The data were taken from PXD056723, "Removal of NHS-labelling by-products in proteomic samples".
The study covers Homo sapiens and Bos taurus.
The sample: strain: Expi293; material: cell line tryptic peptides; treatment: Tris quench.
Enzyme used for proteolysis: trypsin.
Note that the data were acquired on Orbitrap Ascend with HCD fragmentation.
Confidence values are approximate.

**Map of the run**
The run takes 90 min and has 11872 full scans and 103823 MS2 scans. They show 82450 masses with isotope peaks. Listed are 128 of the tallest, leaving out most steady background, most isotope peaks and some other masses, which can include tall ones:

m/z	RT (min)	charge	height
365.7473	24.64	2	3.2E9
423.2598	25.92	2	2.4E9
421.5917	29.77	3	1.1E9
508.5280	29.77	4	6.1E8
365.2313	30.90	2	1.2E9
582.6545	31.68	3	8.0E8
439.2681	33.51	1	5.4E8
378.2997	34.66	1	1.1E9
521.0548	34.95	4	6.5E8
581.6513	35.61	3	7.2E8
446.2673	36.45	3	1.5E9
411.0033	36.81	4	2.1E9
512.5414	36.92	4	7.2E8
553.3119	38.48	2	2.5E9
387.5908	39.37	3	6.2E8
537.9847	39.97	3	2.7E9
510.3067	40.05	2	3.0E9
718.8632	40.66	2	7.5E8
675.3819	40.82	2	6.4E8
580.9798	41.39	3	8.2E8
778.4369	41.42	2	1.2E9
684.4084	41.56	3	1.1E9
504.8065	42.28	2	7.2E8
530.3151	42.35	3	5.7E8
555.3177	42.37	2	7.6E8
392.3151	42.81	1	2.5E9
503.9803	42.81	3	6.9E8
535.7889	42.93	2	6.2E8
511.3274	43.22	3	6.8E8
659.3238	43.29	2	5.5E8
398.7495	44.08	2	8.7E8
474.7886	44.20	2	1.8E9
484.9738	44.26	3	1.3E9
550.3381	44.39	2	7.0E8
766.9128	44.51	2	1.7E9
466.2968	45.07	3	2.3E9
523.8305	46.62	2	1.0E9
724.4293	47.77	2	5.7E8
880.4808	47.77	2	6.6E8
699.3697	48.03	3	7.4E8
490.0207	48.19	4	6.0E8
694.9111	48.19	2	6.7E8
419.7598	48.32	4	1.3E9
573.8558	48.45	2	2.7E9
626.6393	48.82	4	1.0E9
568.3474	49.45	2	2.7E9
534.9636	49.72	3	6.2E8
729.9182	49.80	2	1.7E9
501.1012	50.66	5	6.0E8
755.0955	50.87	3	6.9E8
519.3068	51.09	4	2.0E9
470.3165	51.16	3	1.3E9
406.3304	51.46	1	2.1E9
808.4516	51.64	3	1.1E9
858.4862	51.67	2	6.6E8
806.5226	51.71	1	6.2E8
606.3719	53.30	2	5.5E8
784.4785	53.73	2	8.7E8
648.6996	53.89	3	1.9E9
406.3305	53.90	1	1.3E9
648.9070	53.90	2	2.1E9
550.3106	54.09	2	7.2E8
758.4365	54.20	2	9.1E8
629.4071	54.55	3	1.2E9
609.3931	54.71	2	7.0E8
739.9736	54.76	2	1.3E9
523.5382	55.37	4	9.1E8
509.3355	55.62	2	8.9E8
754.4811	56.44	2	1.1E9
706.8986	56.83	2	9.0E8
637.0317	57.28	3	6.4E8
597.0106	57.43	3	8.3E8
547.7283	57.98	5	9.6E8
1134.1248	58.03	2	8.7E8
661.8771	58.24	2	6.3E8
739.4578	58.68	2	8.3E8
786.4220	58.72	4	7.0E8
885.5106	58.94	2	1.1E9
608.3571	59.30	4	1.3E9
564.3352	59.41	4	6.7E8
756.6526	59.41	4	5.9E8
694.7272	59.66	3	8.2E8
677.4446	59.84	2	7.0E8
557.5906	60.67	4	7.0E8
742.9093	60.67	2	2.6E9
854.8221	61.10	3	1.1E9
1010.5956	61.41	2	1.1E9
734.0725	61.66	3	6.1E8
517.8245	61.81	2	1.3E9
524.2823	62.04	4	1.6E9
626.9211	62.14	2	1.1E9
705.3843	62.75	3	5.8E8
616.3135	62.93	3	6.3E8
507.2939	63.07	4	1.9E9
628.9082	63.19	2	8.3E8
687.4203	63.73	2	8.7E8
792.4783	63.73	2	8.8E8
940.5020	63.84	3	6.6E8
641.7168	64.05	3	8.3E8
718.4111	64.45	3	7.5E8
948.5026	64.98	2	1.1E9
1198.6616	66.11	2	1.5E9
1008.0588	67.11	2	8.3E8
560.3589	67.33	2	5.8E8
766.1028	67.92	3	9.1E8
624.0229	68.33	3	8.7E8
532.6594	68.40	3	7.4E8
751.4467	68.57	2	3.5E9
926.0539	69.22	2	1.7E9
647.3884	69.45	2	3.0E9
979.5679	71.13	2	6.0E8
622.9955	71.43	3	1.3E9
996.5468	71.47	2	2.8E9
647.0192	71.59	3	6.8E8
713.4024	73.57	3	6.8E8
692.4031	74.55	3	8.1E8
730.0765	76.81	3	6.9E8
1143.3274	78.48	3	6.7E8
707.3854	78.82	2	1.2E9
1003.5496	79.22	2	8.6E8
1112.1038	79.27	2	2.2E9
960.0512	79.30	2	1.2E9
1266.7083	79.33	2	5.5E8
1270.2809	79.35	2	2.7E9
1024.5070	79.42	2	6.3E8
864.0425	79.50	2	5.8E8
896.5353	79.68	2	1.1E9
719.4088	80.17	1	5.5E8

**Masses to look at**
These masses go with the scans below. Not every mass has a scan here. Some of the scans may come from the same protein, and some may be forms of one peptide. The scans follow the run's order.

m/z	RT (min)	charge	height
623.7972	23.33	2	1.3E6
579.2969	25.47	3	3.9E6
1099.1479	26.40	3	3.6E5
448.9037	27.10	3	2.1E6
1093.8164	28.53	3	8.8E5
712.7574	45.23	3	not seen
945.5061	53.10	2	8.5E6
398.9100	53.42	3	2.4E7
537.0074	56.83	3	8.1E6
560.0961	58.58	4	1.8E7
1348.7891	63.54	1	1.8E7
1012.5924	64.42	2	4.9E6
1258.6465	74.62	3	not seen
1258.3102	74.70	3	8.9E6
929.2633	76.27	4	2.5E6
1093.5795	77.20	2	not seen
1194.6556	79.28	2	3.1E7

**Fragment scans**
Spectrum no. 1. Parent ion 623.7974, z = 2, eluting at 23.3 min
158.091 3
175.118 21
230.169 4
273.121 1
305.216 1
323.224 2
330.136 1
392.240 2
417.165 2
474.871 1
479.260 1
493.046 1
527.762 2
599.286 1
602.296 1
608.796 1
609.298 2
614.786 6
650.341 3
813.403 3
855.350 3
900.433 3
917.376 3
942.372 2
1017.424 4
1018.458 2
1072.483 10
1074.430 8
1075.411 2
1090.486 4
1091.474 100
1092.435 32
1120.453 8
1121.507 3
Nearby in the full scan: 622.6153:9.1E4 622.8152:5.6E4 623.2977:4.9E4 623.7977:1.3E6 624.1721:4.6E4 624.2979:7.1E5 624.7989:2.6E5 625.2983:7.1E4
Fragment matches: 175.118 (y1 +R); 855.350 (y9); 392.240 (b1 +[TMTpro]-S); 650.341 (b5); 813.403 (b6 +Y); 900.433 (b7 +S); 1072.483 (b9 +GD); 158.091 (y1-NH3); 273.121 (y2-NH3); 330.136 (y3-NH3); 417.165 (y4-NH3); 614.786 (precursor-H2O++)
Assignment: [TMTpro]-SSGGGYSGDR
Assignment confidence: 99%

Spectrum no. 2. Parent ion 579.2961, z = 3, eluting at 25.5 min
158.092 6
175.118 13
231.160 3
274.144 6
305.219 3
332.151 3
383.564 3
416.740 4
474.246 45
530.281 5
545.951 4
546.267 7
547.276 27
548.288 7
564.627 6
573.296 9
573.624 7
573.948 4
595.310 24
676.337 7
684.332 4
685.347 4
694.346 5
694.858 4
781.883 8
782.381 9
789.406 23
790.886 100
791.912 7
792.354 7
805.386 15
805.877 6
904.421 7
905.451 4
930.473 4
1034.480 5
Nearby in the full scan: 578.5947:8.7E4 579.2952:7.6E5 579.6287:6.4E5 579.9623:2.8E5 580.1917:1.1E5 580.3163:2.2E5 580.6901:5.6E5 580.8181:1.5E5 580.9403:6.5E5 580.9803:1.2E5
Fragment matches: 175.118 (y1 +R); 547.276 (y5); 274.144 (y5++); 676.337 (y6 +E); 789.406 (y7 +I); 904.421 (y8 +D); 231.160 (b1++ +[TMTpro]-R); 416.740 (b4++ +QNE); 474.246 (b5++ +D); 595.310 (b7++ +IE); 158.092 (y1-NH3); 332.151 (y3-NH3); 930.473 (b5-NH3); 685.347 (b9-H2O++); 573.296 (precursor-H2O+++); 573.624 (precursor-NH3+++)
Assignment: [TMTpro]-RQNEDIEPTSSR
Assignment confidence: 99%

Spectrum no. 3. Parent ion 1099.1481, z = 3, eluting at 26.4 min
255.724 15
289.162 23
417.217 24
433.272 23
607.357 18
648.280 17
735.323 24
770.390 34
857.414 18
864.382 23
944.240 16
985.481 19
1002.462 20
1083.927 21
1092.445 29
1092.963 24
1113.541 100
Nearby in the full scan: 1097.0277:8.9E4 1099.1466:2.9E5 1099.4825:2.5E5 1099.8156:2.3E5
Fragment matches: 289.162 (y3 +GGR); 417.217 (y4 +Q); 735.323 (y8); 864.382 (y9 +E); 433.272 (b1 +[TMTpro]-Q); 770.390 (b4 +SSY); 857.414 (b5 +S); 985.481 (b6 +Q); 1113.541 (b7 +Q)
Assignment: [TMTpro]-QSSYSQQPYNNQGQQQNM[Oxidation]ESSGSQGGR
Assignment confidence: 90%

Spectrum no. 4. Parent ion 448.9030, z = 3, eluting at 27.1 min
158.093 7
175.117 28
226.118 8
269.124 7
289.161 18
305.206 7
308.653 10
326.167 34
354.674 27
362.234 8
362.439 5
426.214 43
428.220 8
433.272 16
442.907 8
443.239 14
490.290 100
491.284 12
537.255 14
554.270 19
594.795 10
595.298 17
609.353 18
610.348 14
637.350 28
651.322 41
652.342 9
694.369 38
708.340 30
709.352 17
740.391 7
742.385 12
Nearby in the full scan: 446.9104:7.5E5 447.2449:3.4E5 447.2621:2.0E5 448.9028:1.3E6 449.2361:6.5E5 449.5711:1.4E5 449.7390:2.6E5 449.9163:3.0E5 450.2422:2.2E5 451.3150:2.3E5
Fragment matches: 175.117 (y1 +R); 289.161 (y2 +N); 426.214 (y3 +H); 554.270 (y4 +Q); 651.322 (y5 +P); 326.167 (y5++); 708.340 (y6 +G); 354.674 (y6++); 428.220 (y7++ +F); 362.234 (b1 +[TMTpro]-G); 433.272 (b2 +A); 490.290 (b3 +G); 637.350 (b4 +F); 694.369 (b5 +G); 158.093 (y1-NH3); 537.255 (y4-NH3); 269.124 (y4-NH3++); 442.907 (precursor-H2O+++); 443.239 (precursor-NH3+++); 226.118 (int(PQ))
Assignment: [TMTpro]-GAGFGPQHNR
Assignment confidence: 99%

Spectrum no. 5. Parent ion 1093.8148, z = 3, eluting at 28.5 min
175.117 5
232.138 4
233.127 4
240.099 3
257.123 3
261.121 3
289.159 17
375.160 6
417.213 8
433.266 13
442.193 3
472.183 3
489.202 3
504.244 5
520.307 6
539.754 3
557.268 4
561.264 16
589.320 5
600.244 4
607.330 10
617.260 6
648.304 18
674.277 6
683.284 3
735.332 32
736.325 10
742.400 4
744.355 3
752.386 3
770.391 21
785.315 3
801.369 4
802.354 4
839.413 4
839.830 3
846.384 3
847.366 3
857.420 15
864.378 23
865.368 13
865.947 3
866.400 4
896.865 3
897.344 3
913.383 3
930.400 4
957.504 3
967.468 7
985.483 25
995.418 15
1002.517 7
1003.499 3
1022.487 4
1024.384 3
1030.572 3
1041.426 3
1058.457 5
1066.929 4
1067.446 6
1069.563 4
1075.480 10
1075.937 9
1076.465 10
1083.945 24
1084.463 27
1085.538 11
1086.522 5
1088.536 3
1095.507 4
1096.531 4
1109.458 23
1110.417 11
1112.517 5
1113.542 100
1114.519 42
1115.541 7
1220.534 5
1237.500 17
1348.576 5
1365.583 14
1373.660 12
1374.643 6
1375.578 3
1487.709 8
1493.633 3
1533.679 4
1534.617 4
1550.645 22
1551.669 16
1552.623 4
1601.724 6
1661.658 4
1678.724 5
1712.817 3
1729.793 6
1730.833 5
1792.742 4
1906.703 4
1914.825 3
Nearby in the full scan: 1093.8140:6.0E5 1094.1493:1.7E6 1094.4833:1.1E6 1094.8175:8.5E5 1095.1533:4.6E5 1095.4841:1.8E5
Compared with scan 3, this peptide measures about 16.00 Da lighter. Recurring here: that scan's b4, b5, b6, b7, y3, y4, y8 and y9.
Fragment matches: 175.117 (y1 +R); 232.138 (y2 +G); 289.159 (y3 +G); 417.213 (y4 +Q); 504.244 (y5 +S); 561.264 (y6 +G); 648.304 (y7 +S); 735.332 (y8 +S); 864.378 (y9 +E); 995.418 (y10 +M); 1109.458 (y11 +N); 1237.500 (y12 +Q); 1365.583 (y13 +Q); 683.284 (y13++); 1493.633 (y14 +Q); 1550.645 (y15 +G); 1678.724 (y16 +Q); 1792.742 (y17 +N); 896.865 (y17++); 1083.945 (y20++ +PYN); 433.266 (b1 +[TMTpro]-Q); 520.307 (b2 +S); 607.330 (b3 +S); 770.391 (b4 +Y); 857.420 (b5 +S); 985.483 (b6 +Q); 1113.542 (b7 +Q); 1373.660 (b9 +PY); 1487.709 (b10 +N); 1601.724 (b11 +N); 1729.793 (b12 +Q); 846.384 (y9-H2O); 847.366 (y9-NH3); 489.202 (y10-H2O++); 1348.576 (y13-NH3); 674.277 (y13-H2O++); 1661.658 (y16-NH3); 589.320 (b3-H2O); 752.386 (b4-H2O); 839.413 (b5-H2O); 967.468 (b6-H2O); 1095.507 (b7-H2O); 1096.531 (b7-NH3); 1712.817 (b12-NH3); 742.400 (a4); 1085.538 (a7); 233.127 (int(PY-CO)); 257.123 (int(QQ)); 261.121 (int(PY)); 375.160 (int(PYN)); 617.260 (int(PYNNQ))
Assignment: [TMTpro]-QSSYSQQPYNNQGQQQNMESSGSQGGR
Assignment confidence: 99%

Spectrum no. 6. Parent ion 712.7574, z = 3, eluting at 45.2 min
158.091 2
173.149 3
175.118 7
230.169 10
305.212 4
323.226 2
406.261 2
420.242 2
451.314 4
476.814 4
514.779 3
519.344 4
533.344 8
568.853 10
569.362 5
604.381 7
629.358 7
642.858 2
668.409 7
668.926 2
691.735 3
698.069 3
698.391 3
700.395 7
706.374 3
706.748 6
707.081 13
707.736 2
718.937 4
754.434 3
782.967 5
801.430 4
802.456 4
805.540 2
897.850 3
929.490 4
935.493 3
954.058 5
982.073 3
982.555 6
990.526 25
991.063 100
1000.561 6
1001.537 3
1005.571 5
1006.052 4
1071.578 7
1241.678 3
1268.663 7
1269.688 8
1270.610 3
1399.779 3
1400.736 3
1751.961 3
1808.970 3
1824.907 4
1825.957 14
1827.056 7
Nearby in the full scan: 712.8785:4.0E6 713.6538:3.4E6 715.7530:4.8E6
Fragment matches: 175.118 (y1 +R); 1000.561 (y11); 1071.578 (y12 +A); 1241.678 (y14 +GI); 1399.779 (y16 +GT); 700.395 (y16++); 476.814 (b4++); 533.344 (b5++ +I); 604.381 (b7++ +AA); 668.409 (b8++ +Q); 718.937 (b9++ +T); 782.967 (b11++ +AG); 158.091 (y1-NH3); 982.555 (y11-H2O); 706.748 (precursor-H2O+++); 707.081 (precursor-NH3+++); 305.212 (tag ion)
Assignment: [TMTpro]-K[TMTpro]GTGIAAQTAGIAAAAR
Assignment confidence: 99%

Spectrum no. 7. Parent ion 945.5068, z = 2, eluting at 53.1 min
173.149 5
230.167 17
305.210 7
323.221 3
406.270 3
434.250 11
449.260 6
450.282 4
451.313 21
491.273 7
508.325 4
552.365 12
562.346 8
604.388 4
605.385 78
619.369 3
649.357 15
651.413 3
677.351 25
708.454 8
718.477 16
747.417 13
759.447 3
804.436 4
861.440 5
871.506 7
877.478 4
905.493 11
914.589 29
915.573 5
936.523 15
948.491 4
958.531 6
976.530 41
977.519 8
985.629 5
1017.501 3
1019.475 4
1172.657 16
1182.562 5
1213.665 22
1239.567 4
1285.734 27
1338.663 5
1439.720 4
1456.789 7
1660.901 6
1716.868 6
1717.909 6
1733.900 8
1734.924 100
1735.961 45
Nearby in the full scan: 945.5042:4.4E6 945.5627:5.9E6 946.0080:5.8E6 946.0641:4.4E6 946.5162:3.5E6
Fragment matches: 451.313 (y1 +K[TMTpro]); 552.365 (y2 +T); 708.454 (y4 +GV); 871.506 (y5 +Y); 1213.665 (y9); 1456.789 (y11 +GW); 434.250 (b1 +[TMTpro]-E); 491.273 (b2 +G); 677.351 (b3 +W); 861.440 (b5 +PS); 948.491 (b6 +S); 1182.562 (b8 +AY); 1239.567 (b9 +G); 1338.663 (b10 +V); 1439.720 (b11 +T); 406.270 (a1); 649.357 (a3); 936.523 (precursor-H2O++); 305.210 (tag ion)
Assignment: [TMTpro]-EGWPSSAYGVTK[TMTpro]
Assignment confidence: 99%
Probable second peptide in the scan: [TMTpro]-GSLGQGTAPVLPGK[TMTpro]/2 at m/z 945.56, with 562.346 (b3); 619.369 (b4); 718.477 (y4); 905.493 (b7); 914.589 (y6); 976.530 (b8); 985.629 (y7); 1172.657 (b10); 1285.734 (b11)

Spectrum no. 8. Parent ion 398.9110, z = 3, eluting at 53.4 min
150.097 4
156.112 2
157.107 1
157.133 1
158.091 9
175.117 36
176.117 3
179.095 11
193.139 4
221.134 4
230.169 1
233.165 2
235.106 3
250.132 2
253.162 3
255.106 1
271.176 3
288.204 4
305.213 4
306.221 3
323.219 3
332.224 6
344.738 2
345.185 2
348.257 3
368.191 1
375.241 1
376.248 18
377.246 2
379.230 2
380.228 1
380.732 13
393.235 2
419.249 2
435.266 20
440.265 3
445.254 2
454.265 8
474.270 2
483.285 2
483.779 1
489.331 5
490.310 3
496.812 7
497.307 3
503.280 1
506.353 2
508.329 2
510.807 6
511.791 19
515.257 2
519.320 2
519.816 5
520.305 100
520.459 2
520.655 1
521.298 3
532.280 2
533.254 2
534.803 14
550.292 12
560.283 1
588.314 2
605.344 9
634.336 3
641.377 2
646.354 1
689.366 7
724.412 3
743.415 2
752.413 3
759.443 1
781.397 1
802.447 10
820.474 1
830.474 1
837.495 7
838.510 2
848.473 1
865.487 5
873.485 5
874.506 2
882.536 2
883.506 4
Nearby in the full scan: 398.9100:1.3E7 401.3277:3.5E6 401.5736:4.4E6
Fragment matches: 175.117 (y1 +R); 435.266 (y3 +FL); 550.292 (y4 +D); 376.248 (b1 +[TMTpro]-A); 489.331 (b2 +L); 323.219 (b3++ +R); 380.732 (b4++ +D); 454.265 (b5++ +F); 510.807 (b6++ +L); 157.107 (y1-H2O); 158.091 (y1-NH3); 271.176 (y2-NH3); 532.280 (y4-H2O); 689.366 (y5-NH3); 345.185 (y5-NH3++); 802.447 (y6-NH3); 348.257 (a1); 393.235 (precursor-NH3+++); 305.213 (tag ion)
Assignment: [TMTpro]-ALRDFLR
Assignment confidence: 99%

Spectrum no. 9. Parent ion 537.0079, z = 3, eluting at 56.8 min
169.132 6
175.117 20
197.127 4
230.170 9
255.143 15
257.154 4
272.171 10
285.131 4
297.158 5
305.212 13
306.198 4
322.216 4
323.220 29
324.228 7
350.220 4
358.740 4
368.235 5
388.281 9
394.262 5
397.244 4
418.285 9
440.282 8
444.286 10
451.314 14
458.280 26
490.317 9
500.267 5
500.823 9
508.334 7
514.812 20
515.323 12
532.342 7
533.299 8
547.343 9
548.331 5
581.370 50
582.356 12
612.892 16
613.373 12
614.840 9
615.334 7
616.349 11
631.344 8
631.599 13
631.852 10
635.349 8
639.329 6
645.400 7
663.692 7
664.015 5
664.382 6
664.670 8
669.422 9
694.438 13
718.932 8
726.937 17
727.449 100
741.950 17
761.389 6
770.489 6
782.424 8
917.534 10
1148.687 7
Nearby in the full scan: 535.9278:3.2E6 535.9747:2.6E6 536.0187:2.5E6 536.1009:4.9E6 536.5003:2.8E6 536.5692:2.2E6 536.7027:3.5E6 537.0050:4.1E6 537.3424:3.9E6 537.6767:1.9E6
Fragment matches: 175.117 (y1 +R); 272.171 (y2 +P); 581.370 (y5 +PVL); 1148.687 (y11); 532.342 (b2 +[TMTpro]-RA); 323.220 (b3++ +L); 358.740 (b4++ +A); 394.262 (b5++ +A); 458.280 (b6++ +Q); 612.892 (b9++ +LPV); 669.422 (b10++ +L); 255.143 (y2-NH3); 368.235 (y3-NH3); 515.323 (b2-NH3); 350.220 (b4-NH3++); 770.489 (b5-NH3); 305.212 (tag ion)
Assignment: [TMTpro]-RALAAQLPVLPR
Assignment confidence: 99%

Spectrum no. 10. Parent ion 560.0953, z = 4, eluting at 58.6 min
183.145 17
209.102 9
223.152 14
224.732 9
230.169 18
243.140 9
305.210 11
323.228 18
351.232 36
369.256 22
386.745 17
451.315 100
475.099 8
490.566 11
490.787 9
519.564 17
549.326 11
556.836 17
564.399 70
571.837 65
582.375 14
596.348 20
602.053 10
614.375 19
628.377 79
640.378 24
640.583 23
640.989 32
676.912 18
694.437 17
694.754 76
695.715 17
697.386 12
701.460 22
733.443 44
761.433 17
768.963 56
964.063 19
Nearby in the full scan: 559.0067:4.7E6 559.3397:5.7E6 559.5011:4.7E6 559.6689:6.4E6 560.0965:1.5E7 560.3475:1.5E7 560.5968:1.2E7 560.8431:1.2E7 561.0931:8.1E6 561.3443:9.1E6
Fragment matches: 451.315 (y1 +K[TMTpro]); 564.399 (y2 +I); 701.460 (y3 +H); 351.232 (y3++); 386.745 (y4++ +A); 369.256 (b1++ +[TMTpro]-K[TMTpro]); 571.837 (b4++ +FEE); 628.377 (b5++ +I); 676.912 (b6++ +P); 733.443 (b7++ +I); 768.963 (b8++ +A); 596.348 (b10+++ +HI); 209.102 (int(AH)); 305.210 (tag ion)
Assignment: [TMTpro]-K[TMTpro]FEEIPIAHIK[TMTpro]
Assignment confidence: 99%

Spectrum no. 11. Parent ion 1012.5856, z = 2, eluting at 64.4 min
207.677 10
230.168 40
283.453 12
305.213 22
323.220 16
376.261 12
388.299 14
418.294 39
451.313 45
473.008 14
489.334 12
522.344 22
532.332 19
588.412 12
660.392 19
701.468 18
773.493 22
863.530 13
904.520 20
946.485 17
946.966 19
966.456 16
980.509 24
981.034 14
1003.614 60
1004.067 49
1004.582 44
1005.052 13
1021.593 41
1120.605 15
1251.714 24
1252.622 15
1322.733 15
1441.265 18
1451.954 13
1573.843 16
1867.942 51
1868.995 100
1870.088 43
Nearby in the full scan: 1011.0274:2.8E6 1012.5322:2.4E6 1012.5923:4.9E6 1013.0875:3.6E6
Fragment matches: 451.313 (y1 +K[TMTpro]); 522.344 (y2 +A); 863.530 (y6); 1021.593 (y8 +GT); 1251.714 (y10 +MV); 418.294 (b1 +[TMTpro]-L); 532.332 (b2 +N); 660.392 (b3 +Q); 773.493 (b4 +I); 904.520 (b5 +M); 1573.843 (b13); 1004.582 (y8-NH3); 1004.067 (precursor-NH3++); 305.213 (tag ion)
Assignment: [TMTpro]-LNQIMVGTGNGLAK[TMTpro]
Assignment confidence: 99%

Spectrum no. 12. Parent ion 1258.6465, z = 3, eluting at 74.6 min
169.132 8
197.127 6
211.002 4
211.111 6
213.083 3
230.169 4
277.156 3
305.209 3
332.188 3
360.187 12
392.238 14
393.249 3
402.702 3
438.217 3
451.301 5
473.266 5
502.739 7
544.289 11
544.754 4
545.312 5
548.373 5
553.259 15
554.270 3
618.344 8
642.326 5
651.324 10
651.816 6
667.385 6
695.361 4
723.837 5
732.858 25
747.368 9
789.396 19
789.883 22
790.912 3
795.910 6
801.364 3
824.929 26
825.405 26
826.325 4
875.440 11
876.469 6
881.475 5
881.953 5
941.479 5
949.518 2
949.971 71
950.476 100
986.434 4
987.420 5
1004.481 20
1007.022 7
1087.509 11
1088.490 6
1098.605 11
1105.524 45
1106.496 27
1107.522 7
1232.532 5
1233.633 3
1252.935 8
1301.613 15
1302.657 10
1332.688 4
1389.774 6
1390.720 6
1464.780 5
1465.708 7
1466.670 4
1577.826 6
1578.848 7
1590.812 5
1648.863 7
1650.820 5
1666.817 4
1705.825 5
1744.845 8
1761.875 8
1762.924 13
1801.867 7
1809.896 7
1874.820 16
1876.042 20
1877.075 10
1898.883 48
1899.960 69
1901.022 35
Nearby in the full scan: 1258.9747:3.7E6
Fragment matches: 667.385 (y3 +SEK[TMTpro]); 1390.720 (y10); 1590.812 (y12 +AE); 795.910 (y12++); 1705.825 (y13 +D); 1899.960 (y15 +PP); 950.476 (y15++); 1007.022 (y16++ +L); 618.344 (b3 +[TMTpro]-SPE); 875.440 (b6 +EGA); 1004.481 (b7 +E); 1105.524 (b8 +T); 1577.826 (b12); 1648.863 (b13 +A); 941.479 (y15-H2O++); 1087.509 (b8-H2O)
Assignment: [TMTpro]-SPEEGAETPVYLALLPPDAEGPHGQ[Deamidated]FVSEK[TMTpro]
Assignment confidence: 30%

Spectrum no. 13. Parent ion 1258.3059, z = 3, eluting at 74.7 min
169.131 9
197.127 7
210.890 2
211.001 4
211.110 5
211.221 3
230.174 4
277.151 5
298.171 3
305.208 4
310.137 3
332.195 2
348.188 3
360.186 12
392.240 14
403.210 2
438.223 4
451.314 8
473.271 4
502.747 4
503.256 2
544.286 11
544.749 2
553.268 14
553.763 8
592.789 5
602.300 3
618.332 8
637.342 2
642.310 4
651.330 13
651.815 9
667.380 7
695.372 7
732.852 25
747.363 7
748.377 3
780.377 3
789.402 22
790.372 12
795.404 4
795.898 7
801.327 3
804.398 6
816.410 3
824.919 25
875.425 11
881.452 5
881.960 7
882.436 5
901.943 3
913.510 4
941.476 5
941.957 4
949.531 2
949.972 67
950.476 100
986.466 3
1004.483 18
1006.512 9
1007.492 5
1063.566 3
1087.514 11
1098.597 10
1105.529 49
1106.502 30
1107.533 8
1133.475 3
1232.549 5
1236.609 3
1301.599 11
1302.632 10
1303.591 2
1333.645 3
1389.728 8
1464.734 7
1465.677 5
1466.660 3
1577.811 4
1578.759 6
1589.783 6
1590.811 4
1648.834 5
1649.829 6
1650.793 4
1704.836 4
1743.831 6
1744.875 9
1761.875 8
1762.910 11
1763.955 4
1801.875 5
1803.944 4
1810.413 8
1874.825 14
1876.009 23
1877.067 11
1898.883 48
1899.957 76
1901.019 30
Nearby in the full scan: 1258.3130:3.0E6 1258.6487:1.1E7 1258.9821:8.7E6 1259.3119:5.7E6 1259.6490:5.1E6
Fragment matches: 451.314 (y1 +K[TMTpro]); 667.380 (y3 +SE); 913.510 (y5 +FV); 1098.597 (y7 +GQ); 1389.728 (y10 +GPH); 695.372 (y10++); 1589.783 (y12 +AE); 795.404 (y12++); 1704.836 (y13 +D); 1801.875 (y14 +P); 949.972 (y15++ +P); 1006.512 (y16++ +L); 392.240 (b1 +[TMTpro]-S); 618.332 (b3 +PE); 747.363 (b4 +E); 804.398 (b5 +G); 875.425 (b6 +A); 1004.483 (b7 +E); 1105.529 (b8 +T); 1464.734 (b11 +PVY); 1577.811 (b12 +L); 1648.834 (b13 +A); 1761.875 (b14 +L); 941.476 (y15-NH3++); 986.466 (b7-H2O); 1087.514 (b8-H2O); 298.171 (int(TPV)); 310.137 (int(PPD)); 348.188 (int(YLA)); 360.186 (int(PVY)); 473.271 (int(PVYL)); 795.898 (y12++ iso1); 950.476 (y15++ iso1); 1649.829 (b13 iso1)
Assignment: [TMTpro]-SPEEGAETPVYLALLPPDAEGPHGQFVSEK[TMTpro]
Assignment confidence: 99%

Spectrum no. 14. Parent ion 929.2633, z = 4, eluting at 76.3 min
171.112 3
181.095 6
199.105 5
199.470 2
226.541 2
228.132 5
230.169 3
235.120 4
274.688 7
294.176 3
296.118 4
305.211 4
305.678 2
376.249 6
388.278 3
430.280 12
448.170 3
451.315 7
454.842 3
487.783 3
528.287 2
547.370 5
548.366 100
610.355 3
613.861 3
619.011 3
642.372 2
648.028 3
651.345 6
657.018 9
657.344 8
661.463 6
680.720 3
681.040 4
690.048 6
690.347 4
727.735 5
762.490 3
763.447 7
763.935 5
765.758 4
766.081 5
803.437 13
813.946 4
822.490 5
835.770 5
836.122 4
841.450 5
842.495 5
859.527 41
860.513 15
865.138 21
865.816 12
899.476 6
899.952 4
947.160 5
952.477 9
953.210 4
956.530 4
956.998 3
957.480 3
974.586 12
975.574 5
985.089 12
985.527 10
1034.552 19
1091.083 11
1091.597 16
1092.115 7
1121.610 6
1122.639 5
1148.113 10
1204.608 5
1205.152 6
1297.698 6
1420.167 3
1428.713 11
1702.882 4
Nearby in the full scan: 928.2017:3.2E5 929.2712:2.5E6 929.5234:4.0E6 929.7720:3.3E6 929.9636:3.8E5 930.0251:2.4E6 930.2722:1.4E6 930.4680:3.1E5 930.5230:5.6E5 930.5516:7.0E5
Fragment matches: 451.315 (y1 +K[TMTpro]); 548.366 (y2 +P); 274.688 (y2++); 661.463 (y3 +L); 762.490 (y4 +T); 430.280 (y5++ +P); 974.586 (y6 +D); 487.783 (y6++); 376.249 (b1 +[TMTpro]-A); 610.355 (b3 +PH); 305.678 (b3++); 613.861 (b9++); 642.372 (b10++ +G); 763.447 (b12++ +LE); 813.946 (b13++ +T); 842.495 (b14++ +G); 899.476 (b15++ +N); 619.011 (b16+++ +G); 956.530 (b17++ +G); 657.018 (b18+++ +G); 1034.552 (b19++ +V); 690.048 (b19+++); 1091.083 (b20++ +I); 727.735 (b20+++); 1148.113 (b21++ +N); 765.758 (b21+++); 803.437 (b22+++ +L); 841.450 (b23+++ +N); 865.138 (b24+++ +A); 171.112 (int(LG)); 181.095 (int(PT-H2O)); 199.105 (int(PT)); 228.132 (int(IN)); 305.211 (tag ion)
Assignment: [TMTpro]-APHLVGPHLGLETGNGGGVINLNAFDPTLPK[TMTpro]
Assignment confidence: 99%

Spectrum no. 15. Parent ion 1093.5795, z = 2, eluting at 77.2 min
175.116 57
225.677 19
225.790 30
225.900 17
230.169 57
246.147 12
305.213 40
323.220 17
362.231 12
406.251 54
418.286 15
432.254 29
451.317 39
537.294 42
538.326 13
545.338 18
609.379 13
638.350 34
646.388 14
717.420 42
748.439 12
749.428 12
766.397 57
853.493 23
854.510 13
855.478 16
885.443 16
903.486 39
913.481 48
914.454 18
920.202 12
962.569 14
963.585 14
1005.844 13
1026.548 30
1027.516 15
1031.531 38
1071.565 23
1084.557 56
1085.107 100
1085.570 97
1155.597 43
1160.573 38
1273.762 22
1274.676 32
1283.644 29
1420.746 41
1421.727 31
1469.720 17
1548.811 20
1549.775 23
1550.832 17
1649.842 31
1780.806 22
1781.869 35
Fragment matches: 175.116 (y1 +R); 432.254 (y4 +SVA); 545.338 (y5 +L); 646.388 (y6 +T); 717.420 (y7 +A); 903.486 (y9 +GE); 1031.531 (y10 +Q); 1160.573 (y11 +E); 1420.746 (y13 +FL); 1548.811 (y14 +Q); 1649.842 (y15 +T); 537.294 (b2 +[TMTpro]-TM); 638.350 (b3 +T); 766.397 (b4 +Q); 913.481 (b5 +F); 1026.548 (b6 +L); 1155.597 (b7 +E); 1283.644 (b8 +Q); 1469.720 (b10 +GE); 1084.557 (precursor-H2O++); 305.213 (tag ion)
Assignment: [TMTpro]-TMTQFLEQGEATLSVAR
Assignment confidence: 90%

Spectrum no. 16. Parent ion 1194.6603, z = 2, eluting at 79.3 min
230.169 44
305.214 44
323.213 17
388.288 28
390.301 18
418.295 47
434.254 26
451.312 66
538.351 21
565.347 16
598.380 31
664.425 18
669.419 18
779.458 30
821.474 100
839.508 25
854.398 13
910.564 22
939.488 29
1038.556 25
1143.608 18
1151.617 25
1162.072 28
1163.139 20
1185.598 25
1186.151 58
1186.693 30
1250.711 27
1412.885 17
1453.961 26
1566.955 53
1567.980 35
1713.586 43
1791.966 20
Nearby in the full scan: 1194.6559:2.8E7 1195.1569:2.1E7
Fragment matches: 451.312 (y1 +K[TMTpro]); 598.380 (y2 +F); 669.419 (y3 +A); 910.564 (y6 +AGI); 839.508 (y13++); 434.254 (b1 +[TMTpro]-E); 939.488 (b6); 1038.556 (b7 +V); 1151.617 (b8 +L); 1250.711 (b9 +V); 1186.151 (precursor-NH3++); 305.214 (tag ion)
Assignment: [TMTpro]-EYGGLDVLVNNAGIAFK[TMTpro]
Assignment confidence: 99%

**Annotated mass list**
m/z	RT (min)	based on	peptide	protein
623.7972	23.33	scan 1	[TMTpro]-SSGGGYSGDR	TAF15
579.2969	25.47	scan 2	[TMTpro]-RQNEDIEPTSSR	WDR70
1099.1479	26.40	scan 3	[TMTpro]-QSSYSQQPYNNQGQQQNM[Oxidation]ESSGSQGGR	TAF15
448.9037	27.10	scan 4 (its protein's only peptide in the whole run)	[TMTpro]-GAGFGPQHNR	OCIAD2 (rests on one peptide)
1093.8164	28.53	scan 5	[TMTpro]-QSSYSQQPYNNQGQQQNMESSGSQGGR	TAF15
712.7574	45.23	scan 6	[TMTpro]-K[TMTpro]GTGIAAQTAGIAAAAR	MRPS11
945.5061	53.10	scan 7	[TMTpro]-EGWPSSAYGVTK[TMTpro]	CBR1
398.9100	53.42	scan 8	[TMTpro]-ALRDFLR	CBR1 (or a close relative)
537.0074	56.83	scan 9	[TMTpro]-RALAAQLPVLPR	FAHD2A
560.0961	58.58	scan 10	[TMTpro]-K[TMTpro]FEEIPIAHIK[TMTpro]	MRPS11
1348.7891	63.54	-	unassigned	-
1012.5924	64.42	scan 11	[TMTpro]-LNQIMVGTGNGLAK[TMTpro]	WDR70
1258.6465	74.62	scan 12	[TMTpro]-SPEEGAETPVYLALLPPDAEGPHGQ[Deamidated]FVSEK[TMTpro] (only a guess)	CBR1, if the peptide is right
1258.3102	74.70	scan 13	[TMTpro]-SPEEGAETPVYLALLPPDAEGPHGQFVSEK[TMTpro]	CBR1
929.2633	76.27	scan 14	[TMTpro]-APHLVGPHLGLETGNGGGVINLNAFDPTLPK[TMTpro]	FAHD2A (or a close relative)
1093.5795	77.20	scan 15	[TMTpro]-TMTQFLEQGEATLSVAR	FAHD2A (or a close relative)
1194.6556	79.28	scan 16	[TMTpro]-EYGGLDVLVNNAGIAFK[TMTpro]	CBR1

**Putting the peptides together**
- Scans 1, 3 and 5: 2 peptides of TATA-binding protein-associated factor 2N (TAF15, Q92804). These scans cover residues 75-101 and 432-441 of its 592 residues.
- Scans 2 and 11: 2 peptides of WD repeat-containing protein 70 (WDR70, Q9NW82). These scans cover residues 75-86 and 483-496 of its 654 residues.
- Scans 6 and 10: 2 peptides of Small ribosomal subunit protein uS11m (MRPS11, P82912). These scans cover residues 79-89 and 122-138 of its 194 residues.
- Scans 7, 8, 13 and 16: 4 peptides of Carbonyl reductase [NADPH] 1 (CBR1, P16152). These scans cover residues 72-78, 80-96, 187-198 and 243-272 of its 277 residues. 1 of the peptides could also come from a close relative. Scan 12 may belong here too.
- Scans 9, 14 and 15: 3 peptides of Oxaloacetate tautomerase FAHD2A, mitochondrial (FAHD2A, Q96GK7). These scans cover residues 34-93 of its 314 residues. 2 of the peptides could also come from a close relative.